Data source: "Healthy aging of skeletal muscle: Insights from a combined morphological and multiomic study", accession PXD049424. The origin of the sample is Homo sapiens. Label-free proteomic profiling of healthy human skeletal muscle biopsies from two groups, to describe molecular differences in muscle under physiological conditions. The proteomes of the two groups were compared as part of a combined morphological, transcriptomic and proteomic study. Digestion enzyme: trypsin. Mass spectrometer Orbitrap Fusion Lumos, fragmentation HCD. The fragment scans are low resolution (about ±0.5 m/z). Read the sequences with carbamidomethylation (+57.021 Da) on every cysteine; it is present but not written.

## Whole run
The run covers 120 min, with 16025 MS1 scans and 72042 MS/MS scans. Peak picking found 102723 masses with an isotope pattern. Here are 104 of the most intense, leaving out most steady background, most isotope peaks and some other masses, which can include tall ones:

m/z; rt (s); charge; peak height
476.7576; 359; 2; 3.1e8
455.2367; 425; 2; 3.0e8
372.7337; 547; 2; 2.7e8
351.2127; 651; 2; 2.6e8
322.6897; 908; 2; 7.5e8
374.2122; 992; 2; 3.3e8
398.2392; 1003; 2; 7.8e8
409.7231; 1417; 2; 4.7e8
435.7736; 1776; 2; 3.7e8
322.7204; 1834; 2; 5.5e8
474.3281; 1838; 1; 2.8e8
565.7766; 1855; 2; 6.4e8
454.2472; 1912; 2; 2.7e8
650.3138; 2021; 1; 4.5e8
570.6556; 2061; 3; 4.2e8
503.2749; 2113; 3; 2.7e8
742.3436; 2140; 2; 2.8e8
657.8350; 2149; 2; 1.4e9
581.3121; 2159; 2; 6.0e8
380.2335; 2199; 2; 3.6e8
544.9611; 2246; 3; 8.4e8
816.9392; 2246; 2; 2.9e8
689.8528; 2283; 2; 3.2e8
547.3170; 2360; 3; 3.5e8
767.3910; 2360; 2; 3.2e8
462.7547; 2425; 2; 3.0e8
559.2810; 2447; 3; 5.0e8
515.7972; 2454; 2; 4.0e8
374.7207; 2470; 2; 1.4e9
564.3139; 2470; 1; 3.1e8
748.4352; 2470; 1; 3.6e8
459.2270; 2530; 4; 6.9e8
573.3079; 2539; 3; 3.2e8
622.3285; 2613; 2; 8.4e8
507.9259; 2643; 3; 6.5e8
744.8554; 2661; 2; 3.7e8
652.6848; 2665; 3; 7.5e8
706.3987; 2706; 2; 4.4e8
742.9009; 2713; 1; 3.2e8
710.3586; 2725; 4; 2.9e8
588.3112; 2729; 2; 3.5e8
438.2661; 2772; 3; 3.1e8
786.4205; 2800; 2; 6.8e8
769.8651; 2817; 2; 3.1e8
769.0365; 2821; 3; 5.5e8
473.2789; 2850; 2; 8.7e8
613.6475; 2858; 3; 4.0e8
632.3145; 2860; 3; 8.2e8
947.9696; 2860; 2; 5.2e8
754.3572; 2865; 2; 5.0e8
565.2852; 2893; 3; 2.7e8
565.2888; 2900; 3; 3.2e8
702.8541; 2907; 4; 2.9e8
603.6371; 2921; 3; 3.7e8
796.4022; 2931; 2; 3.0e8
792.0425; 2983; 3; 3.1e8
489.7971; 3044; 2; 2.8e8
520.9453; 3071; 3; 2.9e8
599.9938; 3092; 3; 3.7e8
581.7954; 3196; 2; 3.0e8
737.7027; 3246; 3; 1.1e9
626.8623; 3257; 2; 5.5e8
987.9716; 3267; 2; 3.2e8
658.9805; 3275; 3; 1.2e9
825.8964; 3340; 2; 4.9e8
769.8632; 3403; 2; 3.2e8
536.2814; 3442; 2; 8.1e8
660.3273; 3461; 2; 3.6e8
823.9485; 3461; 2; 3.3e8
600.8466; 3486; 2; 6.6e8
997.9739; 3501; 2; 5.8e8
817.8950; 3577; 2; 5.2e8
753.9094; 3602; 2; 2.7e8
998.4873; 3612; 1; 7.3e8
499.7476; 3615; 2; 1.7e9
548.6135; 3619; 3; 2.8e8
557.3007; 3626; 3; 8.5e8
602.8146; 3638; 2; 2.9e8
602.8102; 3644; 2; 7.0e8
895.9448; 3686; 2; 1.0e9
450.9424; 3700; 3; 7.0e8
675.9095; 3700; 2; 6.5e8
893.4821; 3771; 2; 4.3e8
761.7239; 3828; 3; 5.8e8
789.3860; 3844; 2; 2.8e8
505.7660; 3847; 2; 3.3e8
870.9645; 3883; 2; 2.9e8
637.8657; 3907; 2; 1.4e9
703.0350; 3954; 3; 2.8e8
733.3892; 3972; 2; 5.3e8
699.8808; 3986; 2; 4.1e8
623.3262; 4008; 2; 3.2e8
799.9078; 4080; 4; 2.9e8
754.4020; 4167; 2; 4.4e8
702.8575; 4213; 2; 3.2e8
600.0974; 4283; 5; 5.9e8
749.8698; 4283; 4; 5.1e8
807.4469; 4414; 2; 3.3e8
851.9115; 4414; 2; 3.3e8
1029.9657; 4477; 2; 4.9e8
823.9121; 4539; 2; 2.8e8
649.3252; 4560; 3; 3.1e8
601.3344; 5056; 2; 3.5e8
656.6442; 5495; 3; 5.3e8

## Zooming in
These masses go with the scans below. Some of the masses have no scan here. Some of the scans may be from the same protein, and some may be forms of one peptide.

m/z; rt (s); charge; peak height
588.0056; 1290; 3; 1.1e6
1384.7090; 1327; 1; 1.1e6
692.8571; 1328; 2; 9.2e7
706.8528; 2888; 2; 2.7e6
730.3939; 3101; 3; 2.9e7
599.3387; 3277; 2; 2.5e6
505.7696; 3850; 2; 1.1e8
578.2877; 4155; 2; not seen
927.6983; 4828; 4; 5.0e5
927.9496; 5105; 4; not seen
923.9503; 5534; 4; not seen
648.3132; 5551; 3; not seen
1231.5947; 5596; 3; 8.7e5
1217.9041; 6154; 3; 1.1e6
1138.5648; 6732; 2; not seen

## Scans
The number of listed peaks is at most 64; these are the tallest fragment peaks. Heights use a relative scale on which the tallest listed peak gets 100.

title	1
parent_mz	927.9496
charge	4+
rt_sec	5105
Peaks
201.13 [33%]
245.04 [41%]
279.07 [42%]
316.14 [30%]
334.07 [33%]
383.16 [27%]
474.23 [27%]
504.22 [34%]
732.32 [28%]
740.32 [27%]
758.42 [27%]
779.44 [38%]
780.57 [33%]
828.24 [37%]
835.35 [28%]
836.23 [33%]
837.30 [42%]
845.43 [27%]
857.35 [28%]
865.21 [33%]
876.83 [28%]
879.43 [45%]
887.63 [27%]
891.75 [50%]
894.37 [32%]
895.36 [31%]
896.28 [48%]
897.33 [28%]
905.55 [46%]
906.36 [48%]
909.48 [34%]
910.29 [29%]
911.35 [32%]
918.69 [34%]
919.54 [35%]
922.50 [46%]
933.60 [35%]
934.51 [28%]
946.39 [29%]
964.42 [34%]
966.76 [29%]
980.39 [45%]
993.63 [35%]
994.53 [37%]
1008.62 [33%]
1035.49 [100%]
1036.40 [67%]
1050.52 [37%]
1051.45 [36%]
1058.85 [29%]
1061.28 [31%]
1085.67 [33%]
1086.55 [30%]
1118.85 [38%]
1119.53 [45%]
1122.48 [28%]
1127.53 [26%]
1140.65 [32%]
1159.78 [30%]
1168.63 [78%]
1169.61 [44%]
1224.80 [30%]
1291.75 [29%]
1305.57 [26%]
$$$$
Peaks accounted for:
* 474.23 = y4
* 835.35 = y7 +DFV
* 964.42 = y8 +E
* 1127.53 = y9 +Y
* 993.63 = y17++
* 1085.67 = y19++ +AI
* 922.50 = b7
* 1035.49 = b8 +L
* 905.55 = b15++
* 946.39 = y8-H2O
* 758.42 = b6-NH3
* 1036.40 = b8 isotope
Rank 1: KIEFEQFLPM(ox)MQAISNNKDQATYEDFVEGLR picked at isotope +1
Conf.: moderate, 75%
Next best: none

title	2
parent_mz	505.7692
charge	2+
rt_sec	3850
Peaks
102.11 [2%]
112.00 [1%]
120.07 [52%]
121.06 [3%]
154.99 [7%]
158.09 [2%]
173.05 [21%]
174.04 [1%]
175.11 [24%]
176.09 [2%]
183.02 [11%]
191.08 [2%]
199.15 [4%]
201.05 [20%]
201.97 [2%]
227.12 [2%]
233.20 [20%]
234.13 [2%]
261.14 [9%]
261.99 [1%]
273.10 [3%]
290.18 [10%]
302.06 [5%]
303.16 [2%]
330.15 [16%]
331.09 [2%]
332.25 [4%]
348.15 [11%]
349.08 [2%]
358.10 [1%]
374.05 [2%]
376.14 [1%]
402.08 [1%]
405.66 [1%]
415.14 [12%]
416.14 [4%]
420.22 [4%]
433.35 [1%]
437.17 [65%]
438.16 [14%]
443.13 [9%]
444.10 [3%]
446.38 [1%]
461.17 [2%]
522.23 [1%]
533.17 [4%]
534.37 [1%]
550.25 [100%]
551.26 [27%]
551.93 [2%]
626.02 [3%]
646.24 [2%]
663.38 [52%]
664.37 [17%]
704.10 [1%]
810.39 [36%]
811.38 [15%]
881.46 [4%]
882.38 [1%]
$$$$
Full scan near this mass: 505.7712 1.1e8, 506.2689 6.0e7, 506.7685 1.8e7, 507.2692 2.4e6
Peaks accounted for:
* 175.11 = y1 +R
* 290.18 = y2 +D
* 437.17 = y3 +F
* 550.25 = y4 +L
* 663.38 = y5 +L
* 332.25 = y5++
* 810.39 = y6 +F
* 881.46 = y7 +A
* 201.05 = b2 +EA
* 348.15 = b3 +F
* 461.17 = b4 +L
* 273.10 = y2-NH3
* 420.22 = y3-NH3
* 533.17 = y4-NH3
* 183.02 = b2-H2O
* 330.15 = b3-H2O
* 443.13 = b4-H2O
* 102.11 = a1
* 173.05 = a2
* 120.07 = immonium F
* 438.16 = y3 isotope
* 444.10 = b4-H2O isotope
* 534.37 = y4-NH3 isotope
* 551.26 = y4 isotope
* 664.37 = y5 isotope
* 811.38 = y6 isotope
* 882.38 = y7 isotope
Rank 1: EAFLLFDR
Conf.: very strong, 99%
Next best: none

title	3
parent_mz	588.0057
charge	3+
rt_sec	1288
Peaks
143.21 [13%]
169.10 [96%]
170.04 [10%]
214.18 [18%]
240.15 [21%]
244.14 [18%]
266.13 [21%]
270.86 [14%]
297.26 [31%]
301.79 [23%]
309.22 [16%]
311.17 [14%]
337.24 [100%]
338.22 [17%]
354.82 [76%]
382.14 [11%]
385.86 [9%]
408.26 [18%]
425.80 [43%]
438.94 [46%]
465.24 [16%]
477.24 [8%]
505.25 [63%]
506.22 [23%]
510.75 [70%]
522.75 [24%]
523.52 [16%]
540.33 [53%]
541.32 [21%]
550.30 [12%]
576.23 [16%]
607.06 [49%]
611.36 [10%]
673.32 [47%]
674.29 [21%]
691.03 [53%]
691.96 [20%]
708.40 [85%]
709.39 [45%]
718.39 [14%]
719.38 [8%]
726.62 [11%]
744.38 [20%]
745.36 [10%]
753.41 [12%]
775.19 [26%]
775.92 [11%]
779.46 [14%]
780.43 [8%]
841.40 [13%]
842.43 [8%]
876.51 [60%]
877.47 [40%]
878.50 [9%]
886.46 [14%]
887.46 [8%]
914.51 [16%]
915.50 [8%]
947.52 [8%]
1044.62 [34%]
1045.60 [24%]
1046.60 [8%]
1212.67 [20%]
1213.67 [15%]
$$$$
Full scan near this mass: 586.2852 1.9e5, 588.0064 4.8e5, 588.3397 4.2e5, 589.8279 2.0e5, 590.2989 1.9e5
Peaks accounted for:
* 244.14 = y2 +PK
* 540.33 = y5 +PAK
* 270.86 = y5++
* 611.36 = y6 +A
* 708.40 = y7 +P
* 354.82 = y7++
* 779.46 = y8 +A
* 876.51 = y9 +P
* 438.94 = y9++
* 947.52 = y10 +A
* 1044.62 = y11 +P
* 522.75 = y11++
* 1212.67 = y13 +PA
* 607.06 = y13++
* 691.03 = y15++ +PA
* 726.62 = y16++ +A
* 775.19 = y17++ +P
* 143.21 = b2 +AA
* 214.18 = b3 +A
* 311.17 = b4 +P
* 382.14 = b5 +A
* 550.30 = b7 +PA
* 718.39 = b9 +PA
* 408.26 = b10++ +P
* 886.46 = b11 +A
* 576.23 = b14++ +PAP
* 541.32 = y5 isotope
* 709.39 = y7 isotope
* 719.38 = b9 isotope
* 780.43 = y8 isotope
* 877.47 = y9 isotope
* 887.46 = b11 isotope
* 1045.60 = y11 isotope
* 1213.67 = y13 isotope
Rank 1: AAAPAPAPAPAPAPAPAKPK
Conf.: very strong, 99%
Next best: none

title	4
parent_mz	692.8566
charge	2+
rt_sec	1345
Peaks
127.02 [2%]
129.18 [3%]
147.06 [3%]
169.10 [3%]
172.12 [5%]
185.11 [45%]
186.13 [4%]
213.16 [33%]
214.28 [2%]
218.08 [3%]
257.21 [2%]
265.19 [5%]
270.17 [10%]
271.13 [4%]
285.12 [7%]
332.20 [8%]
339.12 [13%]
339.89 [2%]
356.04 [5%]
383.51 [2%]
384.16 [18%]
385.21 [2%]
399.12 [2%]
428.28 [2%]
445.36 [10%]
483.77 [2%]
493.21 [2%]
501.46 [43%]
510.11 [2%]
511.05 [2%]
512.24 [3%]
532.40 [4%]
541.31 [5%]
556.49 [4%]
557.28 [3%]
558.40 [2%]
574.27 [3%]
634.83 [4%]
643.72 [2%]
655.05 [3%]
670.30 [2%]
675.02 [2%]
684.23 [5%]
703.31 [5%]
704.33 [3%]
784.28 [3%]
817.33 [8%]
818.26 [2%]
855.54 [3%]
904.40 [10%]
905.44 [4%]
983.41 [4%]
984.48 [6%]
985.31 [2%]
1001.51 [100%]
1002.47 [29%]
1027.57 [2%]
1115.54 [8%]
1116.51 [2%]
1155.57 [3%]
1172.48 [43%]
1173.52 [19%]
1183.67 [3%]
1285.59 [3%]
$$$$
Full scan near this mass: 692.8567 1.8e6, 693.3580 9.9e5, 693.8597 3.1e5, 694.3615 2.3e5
Peaks accounted for:
* 147.06 = y1 +K
* 218.08 = y2 +A
* 332.20 = y3 +N
* 445.36 = y4 +L
* 574.27 = y5 +E
* 703.31 = y6 +E
* 817.33 = y7 +N
* 904.40 = y8 +S
* 1001.51 = y9 +P
* 501.46 = y9++
* 1115.54 = y10 +N
* 1172.48 = y11 +G
* 1285.59 = y12 +L
* 213.16 = b2 +VL
* 270.17 = b3 +G
* 384.16 = b4 +N
* 129.18 = y1-H2O
* 428.28 = y4-NH3
* 983.41 = y9-H2O
* 984.48 = y9-NH3
* 1155.57 = y11-NH3
* 185.11 = a2
* 385.21 = b4 isotope
* 704.33 = y6 isotope
* 818.26 = y7 isotope
* 905.44 = y8 isotope
* 985.31 = y9-NH3 isotope
* 1002.47 = y9 isotope
* 1116.51 = y10 isotope
* 1173.52 = y11 isotope
Rank 1: VLGNPSNEELNAK
Conf.: very strong, 99%
Next best: none

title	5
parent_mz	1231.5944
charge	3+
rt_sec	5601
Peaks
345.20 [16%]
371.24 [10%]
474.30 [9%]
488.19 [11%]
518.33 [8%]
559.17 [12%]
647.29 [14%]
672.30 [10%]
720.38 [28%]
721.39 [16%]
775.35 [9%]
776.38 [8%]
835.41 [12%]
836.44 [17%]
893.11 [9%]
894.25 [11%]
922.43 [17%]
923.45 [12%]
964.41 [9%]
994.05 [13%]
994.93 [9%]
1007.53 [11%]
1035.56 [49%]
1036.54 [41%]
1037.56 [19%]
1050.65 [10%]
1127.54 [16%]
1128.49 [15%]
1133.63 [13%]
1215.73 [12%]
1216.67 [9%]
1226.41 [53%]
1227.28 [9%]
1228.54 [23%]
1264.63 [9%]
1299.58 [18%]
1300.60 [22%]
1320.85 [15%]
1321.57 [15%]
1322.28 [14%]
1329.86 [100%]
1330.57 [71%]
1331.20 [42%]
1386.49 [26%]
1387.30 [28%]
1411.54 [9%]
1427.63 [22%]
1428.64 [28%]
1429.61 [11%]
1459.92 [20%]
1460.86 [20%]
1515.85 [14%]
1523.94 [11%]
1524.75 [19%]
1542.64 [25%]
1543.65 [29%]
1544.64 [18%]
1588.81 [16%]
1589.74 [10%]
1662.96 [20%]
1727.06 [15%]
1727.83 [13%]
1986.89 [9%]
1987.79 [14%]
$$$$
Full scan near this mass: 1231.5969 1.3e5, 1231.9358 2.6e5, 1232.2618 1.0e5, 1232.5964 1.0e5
Peaks accounted for:
* 345.20 = y3 +GLR
* 474.30 = y4 +E
* 720.38 = y6 +FV
* 835.41 = y7 +D
* 964.41 = y8 +E
* 1127.54 = y9 +Y
* 1228.54 = y10 +T
* 1299.58 = y11 +A
* 1428.64 = y12 +Q(deam)
* 1543.65 = y13 +D
* 836.44 = y14++ +K
* 1986.89 = y17 +SNN
* 994.05 = y17++
* 1050.65 = y18++ +I
* 1215.73 = y21++ +MQA
* 1329.86 = y23++ +PM
* 1386.49 = y24++ +L
* 1459.92 = y25++ +F
* 1523.94 = y26++ +Q
* 371.24 = b3 +KIE
* 647.29 = b5 +FE
* 775.35 = b6 +Q
* 922.43 = b7 +F
* 1035.56 = b8 +L
* 1411.54 = y12-NH3
* 1007.53 = a8
* 518.33 = b4 or b8++
* 721.39 = y6 isotope
* 923.45 = b7 isotope
* 1036.54 = b8 isotope
* 1128.49 = y9 isotope
* 1544.64 = y13 isotope
Rank 1: KIEFEQFLPMMQAISNNKDQ(deam)ATYEDFVEGLR
Conf.: weak, 40%
Next best: KIEFEQFLPMMQAISN(deam)NKDQATYEDFVEGLR (weak, 40%); KIEFEQFLPMMQAISNN(deam)KDQATYEDFVEGLR (very weak, 15%)

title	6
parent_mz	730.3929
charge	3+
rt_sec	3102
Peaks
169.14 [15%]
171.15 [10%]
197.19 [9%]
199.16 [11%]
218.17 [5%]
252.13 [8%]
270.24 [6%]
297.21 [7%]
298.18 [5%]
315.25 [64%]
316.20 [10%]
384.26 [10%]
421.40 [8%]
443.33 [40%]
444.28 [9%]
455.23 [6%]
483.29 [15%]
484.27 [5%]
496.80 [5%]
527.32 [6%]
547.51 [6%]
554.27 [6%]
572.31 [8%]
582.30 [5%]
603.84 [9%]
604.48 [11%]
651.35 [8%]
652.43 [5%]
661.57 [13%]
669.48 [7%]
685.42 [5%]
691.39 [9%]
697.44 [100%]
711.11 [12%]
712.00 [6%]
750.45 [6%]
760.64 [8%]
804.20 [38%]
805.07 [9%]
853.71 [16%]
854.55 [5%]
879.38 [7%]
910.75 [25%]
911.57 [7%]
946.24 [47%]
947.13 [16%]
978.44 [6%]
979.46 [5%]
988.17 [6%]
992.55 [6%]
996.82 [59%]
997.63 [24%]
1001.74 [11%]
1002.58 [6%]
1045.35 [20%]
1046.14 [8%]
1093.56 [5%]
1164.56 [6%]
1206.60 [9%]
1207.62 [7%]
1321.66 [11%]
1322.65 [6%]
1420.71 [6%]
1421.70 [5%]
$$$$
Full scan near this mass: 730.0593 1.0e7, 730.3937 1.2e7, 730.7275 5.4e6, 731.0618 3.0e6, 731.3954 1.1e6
Peaks accounted for: -
Rank 1: unknown

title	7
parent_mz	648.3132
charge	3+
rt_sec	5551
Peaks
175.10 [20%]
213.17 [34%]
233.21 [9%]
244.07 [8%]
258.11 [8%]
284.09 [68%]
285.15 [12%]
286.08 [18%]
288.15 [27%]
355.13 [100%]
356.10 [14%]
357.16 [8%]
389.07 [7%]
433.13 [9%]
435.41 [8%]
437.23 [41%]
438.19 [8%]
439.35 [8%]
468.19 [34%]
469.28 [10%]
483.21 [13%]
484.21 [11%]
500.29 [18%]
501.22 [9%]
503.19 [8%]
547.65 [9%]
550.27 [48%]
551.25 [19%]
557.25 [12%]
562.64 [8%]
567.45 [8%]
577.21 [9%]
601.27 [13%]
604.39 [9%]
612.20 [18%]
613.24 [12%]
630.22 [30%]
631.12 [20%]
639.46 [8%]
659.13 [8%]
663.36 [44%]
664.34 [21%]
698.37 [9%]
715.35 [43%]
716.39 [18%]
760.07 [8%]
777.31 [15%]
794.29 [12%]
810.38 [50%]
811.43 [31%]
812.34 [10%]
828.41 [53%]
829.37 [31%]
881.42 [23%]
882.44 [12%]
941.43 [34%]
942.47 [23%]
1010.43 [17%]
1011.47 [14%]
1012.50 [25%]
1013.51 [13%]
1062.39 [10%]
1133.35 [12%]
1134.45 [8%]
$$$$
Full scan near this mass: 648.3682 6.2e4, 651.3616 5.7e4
Against scan 2, this peptide measures about 932.39 Da heavier. Recurring here: that scan's y1, y3, y4, y5, y6 and y7. Moved by the same mass: that scan's b2 to 1133.35 (b9 here).
Peaks accounted for:
* 175.10 = y1 +R
* 437.23 = y3 +FD
* 550.27 = y4 +L
* 663.36 = y5 +L
* 810.38 = y6 +F
* 881.42 = y7 +A
* 1010.43 = y8 +E
* 562.64 = y13+++
* 258.11 = b2 +EQ
* 630.22 = b5 +QDE
* 777.31 = b6 +F
* 389.07 = b6++
* 1062.39 = b8 +K(fo)E
* 1133.35 = b9 +A
* 567.45 = b9++
* 483.21 = b4-H2O
* 612.20 = b5-H2O
* 438.19 = y3 isotope
* 551.25 = y4 isotope
* 664.34 = y5 isotope
* 811.43 = y6 isotope
* 882.44 = y7 isotope
* 1134.45 = b9 isotope
Rank 1: EQQDEFK(fo)EAFLLFDR
Conf.: strong, 90%
Next best: none

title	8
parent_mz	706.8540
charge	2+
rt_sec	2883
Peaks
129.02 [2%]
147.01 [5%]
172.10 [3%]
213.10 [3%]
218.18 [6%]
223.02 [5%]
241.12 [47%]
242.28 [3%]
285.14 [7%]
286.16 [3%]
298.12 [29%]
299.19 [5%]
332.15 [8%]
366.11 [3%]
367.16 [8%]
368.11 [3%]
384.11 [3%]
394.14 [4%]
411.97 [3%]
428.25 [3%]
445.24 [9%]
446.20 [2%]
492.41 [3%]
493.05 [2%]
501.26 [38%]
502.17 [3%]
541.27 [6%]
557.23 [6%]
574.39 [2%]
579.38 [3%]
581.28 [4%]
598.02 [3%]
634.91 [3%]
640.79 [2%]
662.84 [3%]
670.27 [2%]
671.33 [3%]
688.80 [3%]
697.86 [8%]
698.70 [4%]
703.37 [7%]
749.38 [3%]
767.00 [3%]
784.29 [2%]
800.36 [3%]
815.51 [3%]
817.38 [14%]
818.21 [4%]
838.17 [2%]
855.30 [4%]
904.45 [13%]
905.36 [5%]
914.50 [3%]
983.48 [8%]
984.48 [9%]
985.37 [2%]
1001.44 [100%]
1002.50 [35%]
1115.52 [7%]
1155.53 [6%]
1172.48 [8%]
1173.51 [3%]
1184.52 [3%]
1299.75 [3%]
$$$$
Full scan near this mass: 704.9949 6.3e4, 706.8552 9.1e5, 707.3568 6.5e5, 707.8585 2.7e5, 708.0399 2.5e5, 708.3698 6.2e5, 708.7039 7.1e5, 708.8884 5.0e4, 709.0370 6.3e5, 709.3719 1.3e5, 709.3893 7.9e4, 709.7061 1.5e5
Compared with scan 4, the neutral mass is about 27.99 Da heavier. The peaks in common include that scan's y5, y6, y7, y8, y9, y9++, y10 and y11. Shifted by that mass: that scan's b2 to 241.12, b3 to 298.12.
Peaks accounted for:
* 147.01 = y1 +K
* 218.18 = y2 +A
* 332.15 = y3 +N
* 445.24 = y4 +L
* 574.39 = y5 +E
* 703.37 = y6 +E
* 817.38 = y7 +N
* 904.45 = y8 +S
* 1001.44 = y9 +P
* 501.26 = y9++
* 1115.52 = y10 +N
* 1172.48 = y11 +G
* 241.12 = b2 +(fo)-VL
* 298.12 = b3 +G
* 129.02 = y1-H2O
* 428.25 = y4-NH3
* 557.23 = y5-NH3
* 800.36 = y7-NH3
* 983.48 = y9-H2O
* 984.48 = y9-NH3
* 1155.53 = y11-NH3
* 223.02 = b2-H2O
* 394.14 = b4-H2O
* 213.10 = a2
* 384.11 = a4
* 697.86 = parent-H2O++
* 446.20 = y4 isotope
* 818.21 = y7 isotope
* 905.36 = y8 isotope
* 985.37 = y9-NH3 isotope
* 1002.50 = y9 isotope
* 1173.51 = y11 isotope
Rank 1: (fo)-VLGNPSNEELNAK
Conf.: moderate, 80%
Next best: none

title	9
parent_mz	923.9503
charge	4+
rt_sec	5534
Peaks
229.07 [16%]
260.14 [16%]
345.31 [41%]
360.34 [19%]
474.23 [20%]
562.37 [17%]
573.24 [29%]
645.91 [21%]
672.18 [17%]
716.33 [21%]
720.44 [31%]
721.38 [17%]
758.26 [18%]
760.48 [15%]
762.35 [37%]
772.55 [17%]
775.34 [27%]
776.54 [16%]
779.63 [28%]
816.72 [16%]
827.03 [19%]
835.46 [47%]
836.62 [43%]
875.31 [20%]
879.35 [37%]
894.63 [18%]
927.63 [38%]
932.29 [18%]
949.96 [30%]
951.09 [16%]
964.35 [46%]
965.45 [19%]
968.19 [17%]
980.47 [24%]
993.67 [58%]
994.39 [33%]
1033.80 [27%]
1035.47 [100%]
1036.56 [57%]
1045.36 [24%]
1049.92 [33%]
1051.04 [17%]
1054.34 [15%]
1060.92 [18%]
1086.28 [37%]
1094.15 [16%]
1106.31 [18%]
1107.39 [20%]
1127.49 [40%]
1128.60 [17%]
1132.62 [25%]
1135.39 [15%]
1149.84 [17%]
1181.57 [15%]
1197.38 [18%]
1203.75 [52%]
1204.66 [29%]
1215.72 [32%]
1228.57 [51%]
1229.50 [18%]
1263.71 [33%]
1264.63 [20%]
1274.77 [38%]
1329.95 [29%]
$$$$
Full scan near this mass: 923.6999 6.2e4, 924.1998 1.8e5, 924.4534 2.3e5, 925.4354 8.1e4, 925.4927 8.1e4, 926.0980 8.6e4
Peaks accounted for:
* 345.31 = y3 +GLR
* 474.23 = y4 +E
* 573.24 = y5 +V
* 720.44 = y6 +F
* 835.46 = y7 +D
* 964.35 = y8 +E
* 1127.49 = y9 +Y
* 1228.57 = y10 +T
* 949.96 = y16++
* 993.67 = y17++ +S
* 1049.92 = y18++ +I
* 1149.84 = y20++ +QA
* 775.34 = b6
* 1035.47 = b8 +FL
* 1132.62 = b9 +P
* 1263.71 = b10 +M
* 762.35 = b12++ +MQ
* 1197.38 = b20++
* 758.26 = b6-NH3
* 721.38 = y6 isotope
* 776.54 = b6 isotope
* 965.45 = y8 isotope
* 1036.56 = b8 isotope
* 1128.60 = y9 isotope
* 1229.50 = y10 isotope
* 1264.63 = b10 isotope
Rank 1: KIEFEQFLPMMQAISNNKDQATYEDFVEGLR picked at isotope +1
Conf.: moderate, 75%
Next best: KIEFEQFLPMMQ(deam)AISNNKDQATYEDFVEGLR (very weak, 5%)

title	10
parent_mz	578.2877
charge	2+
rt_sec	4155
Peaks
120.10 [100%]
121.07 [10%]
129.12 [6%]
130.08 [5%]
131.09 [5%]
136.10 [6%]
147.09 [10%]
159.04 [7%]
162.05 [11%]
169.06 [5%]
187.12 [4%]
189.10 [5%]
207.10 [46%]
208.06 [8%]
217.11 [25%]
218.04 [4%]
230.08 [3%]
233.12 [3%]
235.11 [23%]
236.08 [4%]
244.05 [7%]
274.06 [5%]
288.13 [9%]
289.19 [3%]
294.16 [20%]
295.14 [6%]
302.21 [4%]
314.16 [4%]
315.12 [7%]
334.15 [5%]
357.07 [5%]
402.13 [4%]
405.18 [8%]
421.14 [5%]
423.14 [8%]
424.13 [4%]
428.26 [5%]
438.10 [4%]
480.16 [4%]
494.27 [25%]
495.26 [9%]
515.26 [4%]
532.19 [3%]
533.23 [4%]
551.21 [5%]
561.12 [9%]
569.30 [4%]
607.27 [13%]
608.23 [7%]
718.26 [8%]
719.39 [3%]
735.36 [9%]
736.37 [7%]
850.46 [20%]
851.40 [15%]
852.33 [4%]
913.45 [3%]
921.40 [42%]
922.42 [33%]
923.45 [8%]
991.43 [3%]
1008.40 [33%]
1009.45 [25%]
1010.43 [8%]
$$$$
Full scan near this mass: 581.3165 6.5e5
Peaks accounted for:
* 147.09 = y1 +K
* 294.16 = y2 +F
* 423.14 = y3 +E
* 494.27 = y4 +A
* 607.27 = y5 +I
* 735.36 = y6 +Q
* 850.46 = y7 +D
* 921.40 = y8 +A
* 1008.40 = y9 +S
* 235.11 = b2 +FS
* 421.14 = b4 +AD
* 1009.45 = b9
* 129.12 = y1-H2O
* 405.18 = y3-H2O
* 718.26 = y6-NH3
* 217.11 = b2-H2O
* 288.13 = b3-H2O
* 532.19 = b5-NH3
* 207.10 = a2
* 569.30 = parent-H2O++
* 495.26 = y4 isotope
* 608.23 = y5 isotope
* 719.39 = y6-NH3 isotope
* 1010.43 = b9 isotope
Rank 1: FSADQIAEFK
Conf.: very strong, 99%
Next best: none

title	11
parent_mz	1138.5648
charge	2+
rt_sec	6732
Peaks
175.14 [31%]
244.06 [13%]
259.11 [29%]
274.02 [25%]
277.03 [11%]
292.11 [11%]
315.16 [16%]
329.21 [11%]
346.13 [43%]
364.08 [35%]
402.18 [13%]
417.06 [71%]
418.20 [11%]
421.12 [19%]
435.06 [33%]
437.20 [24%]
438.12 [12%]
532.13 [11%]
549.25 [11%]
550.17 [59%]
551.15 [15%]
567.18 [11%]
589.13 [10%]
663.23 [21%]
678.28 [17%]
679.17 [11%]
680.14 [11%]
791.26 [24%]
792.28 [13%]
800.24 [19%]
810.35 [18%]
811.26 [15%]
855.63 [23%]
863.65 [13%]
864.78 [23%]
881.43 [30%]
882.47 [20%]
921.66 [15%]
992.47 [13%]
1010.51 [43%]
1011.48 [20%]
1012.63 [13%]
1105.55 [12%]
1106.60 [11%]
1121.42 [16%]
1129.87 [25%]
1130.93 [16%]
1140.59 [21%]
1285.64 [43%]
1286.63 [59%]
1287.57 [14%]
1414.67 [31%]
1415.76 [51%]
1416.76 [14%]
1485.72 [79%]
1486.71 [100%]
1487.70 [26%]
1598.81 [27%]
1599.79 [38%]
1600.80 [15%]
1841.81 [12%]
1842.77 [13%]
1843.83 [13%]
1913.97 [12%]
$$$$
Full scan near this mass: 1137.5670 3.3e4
Compared with scan 2, this peptide measures about 1265.59 Da heavier. The peaks in common include scan 2's y1, y3, y5, y6 and y7.
Peaks accounted for:
* 175.14 = y1 +R
* 437.20 = y3 +FD
* 663.23 = y5 +LL
* 810.35 = y6 +F
* 881.43 = y7 +A
* 1010.51 = y8 +E
* 1285.64 = y10 +FK
* 1414.67 = y11 +E
* 1485.72 = y12 +A
* 1598.81 = y13 +I
* 1841.81 = y15 +DQ
* 921.66 = y15++
* 277.03 = b2 +(ac)-SF
* 364.08 = b3 +S
* 435.06 = b4 +A
* 678.28 = b6 +DQ
* 791.26 = b7 +I
* 992.47 = y8-H2O
* 259.11 = b2-H2O
* 346.13 = b3-H2O
* 417.06 = b4-H2O
* 532.13 = b5-H2O
* 1121.42 = b10-NH3
* 550.17 = b5 or y4
* 418.20 = b4-H2O isotope
* 792.28 = b7 isotope
* 882.47 = y7 isotope
* 1011.48 = y8 isotope
* 1842.77 = y15 isotope
Rank 1: (ac)-SFSADQIAEFKEAFLLFDR
Conf.: very strong, 99%
Next best: none

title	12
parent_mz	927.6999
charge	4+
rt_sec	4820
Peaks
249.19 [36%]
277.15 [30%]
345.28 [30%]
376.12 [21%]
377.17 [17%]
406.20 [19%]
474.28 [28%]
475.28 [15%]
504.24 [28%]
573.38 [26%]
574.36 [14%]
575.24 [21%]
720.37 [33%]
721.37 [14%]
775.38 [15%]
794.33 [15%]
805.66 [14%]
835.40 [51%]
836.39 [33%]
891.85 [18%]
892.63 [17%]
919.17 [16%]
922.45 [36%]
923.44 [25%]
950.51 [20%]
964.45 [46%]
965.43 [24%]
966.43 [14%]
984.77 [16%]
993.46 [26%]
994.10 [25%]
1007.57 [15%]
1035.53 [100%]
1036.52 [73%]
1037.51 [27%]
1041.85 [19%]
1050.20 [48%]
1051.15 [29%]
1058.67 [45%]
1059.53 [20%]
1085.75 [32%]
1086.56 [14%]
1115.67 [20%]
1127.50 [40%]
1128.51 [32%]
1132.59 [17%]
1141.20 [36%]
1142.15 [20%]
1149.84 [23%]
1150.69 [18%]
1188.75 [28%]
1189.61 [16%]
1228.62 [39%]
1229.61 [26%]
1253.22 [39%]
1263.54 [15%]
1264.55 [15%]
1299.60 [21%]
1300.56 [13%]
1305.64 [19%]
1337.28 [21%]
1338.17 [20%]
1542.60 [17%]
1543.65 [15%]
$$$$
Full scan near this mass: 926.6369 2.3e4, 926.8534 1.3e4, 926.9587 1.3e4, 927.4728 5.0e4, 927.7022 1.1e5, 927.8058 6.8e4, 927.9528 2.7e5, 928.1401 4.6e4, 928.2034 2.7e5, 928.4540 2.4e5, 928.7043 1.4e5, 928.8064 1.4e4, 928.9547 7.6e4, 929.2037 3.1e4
Peaks accounted for:
* 345.28 = y3 +GLR
* 474.28 = y4 +E
* 573.38 = y5 +V
* 720.37 = y6 +F
* 835.40 = y7 +D
* 964.45 = y8 +E
* 1127.50 = y9 +Y
* 1228.62 = y10 +T
* 1299.60 = y11 +A
* 1542.60 = y13 +DQ
* 993.46 = y17++
* 1050.20 = y18++ +I
* 1085.75 = y19++ +A
* 1149.84 = y20++ +Q
* 1337.28 = y23++ +PMM(ox)
* 891.85 = y23+++
* 775.38 = b6
* 922.45 = b7 +F
* 1035.53 = b8 +L
* 1132.59 = b9 +P
* 1263.54 = b10 +M
* 805.66 = b13++ +M(ox)QA
* 1141.20 = b19++
* 1007.57 = a8
* 721.37 = y6 isotope
* 836.39 = y7 isotope
* 923.44 = b7 isotope
* 965.43 = y8 isotope
* 1036.52 = b8 isotope
* 1128.51 = y9 isotope
* 1229.61 = y10 isotope
* 1264.55 = b10 isotope
* 1300.56 = y11 isotope
* 1543.65 = y13 isotope
Rank 1: KIEFEQFLPMM(ox)QAISNNKDQATYEDFVEGLR
Conf.: moderate, 80%
Next best: KIEFEQFLPM(ox)MQAISNNKDQATYEDFVEGLR (very weak, 20%)

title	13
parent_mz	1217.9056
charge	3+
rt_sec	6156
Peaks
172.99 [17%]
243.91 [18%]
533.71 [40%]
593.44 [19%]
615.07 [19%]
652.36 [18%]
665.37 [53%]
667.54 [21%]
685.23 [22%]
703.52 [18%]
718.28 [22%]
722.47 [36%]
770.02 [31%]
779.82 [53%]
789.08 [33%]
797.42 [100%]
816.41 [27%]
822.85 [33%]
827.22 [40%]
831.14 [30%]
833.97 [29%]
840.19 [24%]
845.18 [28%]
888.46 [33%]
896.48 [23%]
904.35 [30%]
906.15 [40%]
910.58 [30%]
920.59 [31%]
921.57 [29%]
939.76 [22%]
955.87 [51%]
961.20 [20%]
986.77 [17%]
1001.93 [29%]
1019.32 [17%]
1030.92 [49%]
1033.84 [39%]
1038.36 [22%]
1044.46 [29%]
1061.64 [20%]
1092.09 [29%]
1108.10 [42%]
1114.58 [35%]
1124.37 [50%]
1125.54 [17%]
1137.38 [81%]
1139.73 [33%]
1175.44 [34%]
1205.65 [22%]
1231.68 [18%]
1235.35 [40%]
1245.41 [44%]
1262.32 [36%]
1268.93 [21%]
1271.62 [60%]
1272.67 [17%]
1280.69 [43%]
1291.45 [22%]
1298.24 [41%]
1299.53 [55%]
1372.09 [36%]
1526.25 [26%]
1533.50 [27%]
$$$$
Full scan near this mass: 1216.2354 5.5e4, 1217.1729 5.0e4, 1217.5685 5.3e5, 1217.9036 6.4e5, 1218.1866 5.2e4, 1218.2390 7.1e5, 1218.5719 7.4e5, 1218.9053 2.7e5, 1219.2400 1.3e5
Peaks accounted for: -
Rank 1: none found

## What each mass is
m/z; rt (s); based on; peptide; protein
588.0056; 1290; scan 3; AAAPAPAPAPAPAPAPAKPK; MYL1
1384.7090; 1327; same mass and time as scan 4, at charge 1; VLGNPSNEELNAK; MYL1
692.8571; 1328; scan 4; VLGNPSNEELNAK; MYL1
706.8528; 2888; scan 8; (fo)-VLGNPSNEELNAK (uncertain); MYL1, if the peptide is right
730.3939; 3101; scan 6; unknown; -
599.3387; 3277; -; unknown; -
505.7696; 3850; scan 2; EAFLLFDR; MYL1
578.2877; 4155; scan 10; FSADQIAEFK; a variant or close relative of MYL1
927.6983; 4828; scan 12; KIEFEQFLPMM(ox)QAISNNKDQATYEDFVEGLR (site uncertain); MYL1
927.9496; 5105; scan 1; KIEFEQFLPM(ox)MQAISNNKDQATYEDFVEGLR picked at isotope +1 (uncertain); MYL1, if the peptide is right
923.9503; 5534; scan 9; KIEFEQFLPMMQAISNNKDQATYEDFVEGLR picked at isotope +1 (modification uncertain); MYL1
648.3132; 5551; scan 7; EQQDEFK(fo)EAFLLFDR; MYL1
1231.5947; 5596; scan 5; KIEFEQFLPMMQAISNNKDQ(deam)ATYEDFVEGLR (site uncertain); MYL1
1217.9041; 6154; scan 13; unknown; -
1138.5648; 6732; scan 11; (ac)-SFSADQIAEFKEAFLLFDR; a variant or close relative of MYL1

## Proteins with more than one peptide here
- Scans 2, 3, 4, 5, 7, 9, 10, 11 and 12: 7 peptides of Myosin light chain 1/3, skeletal muscle isoform (MYL1, P05976) or of its close relatives. Scans 1 and 8 may belong here too.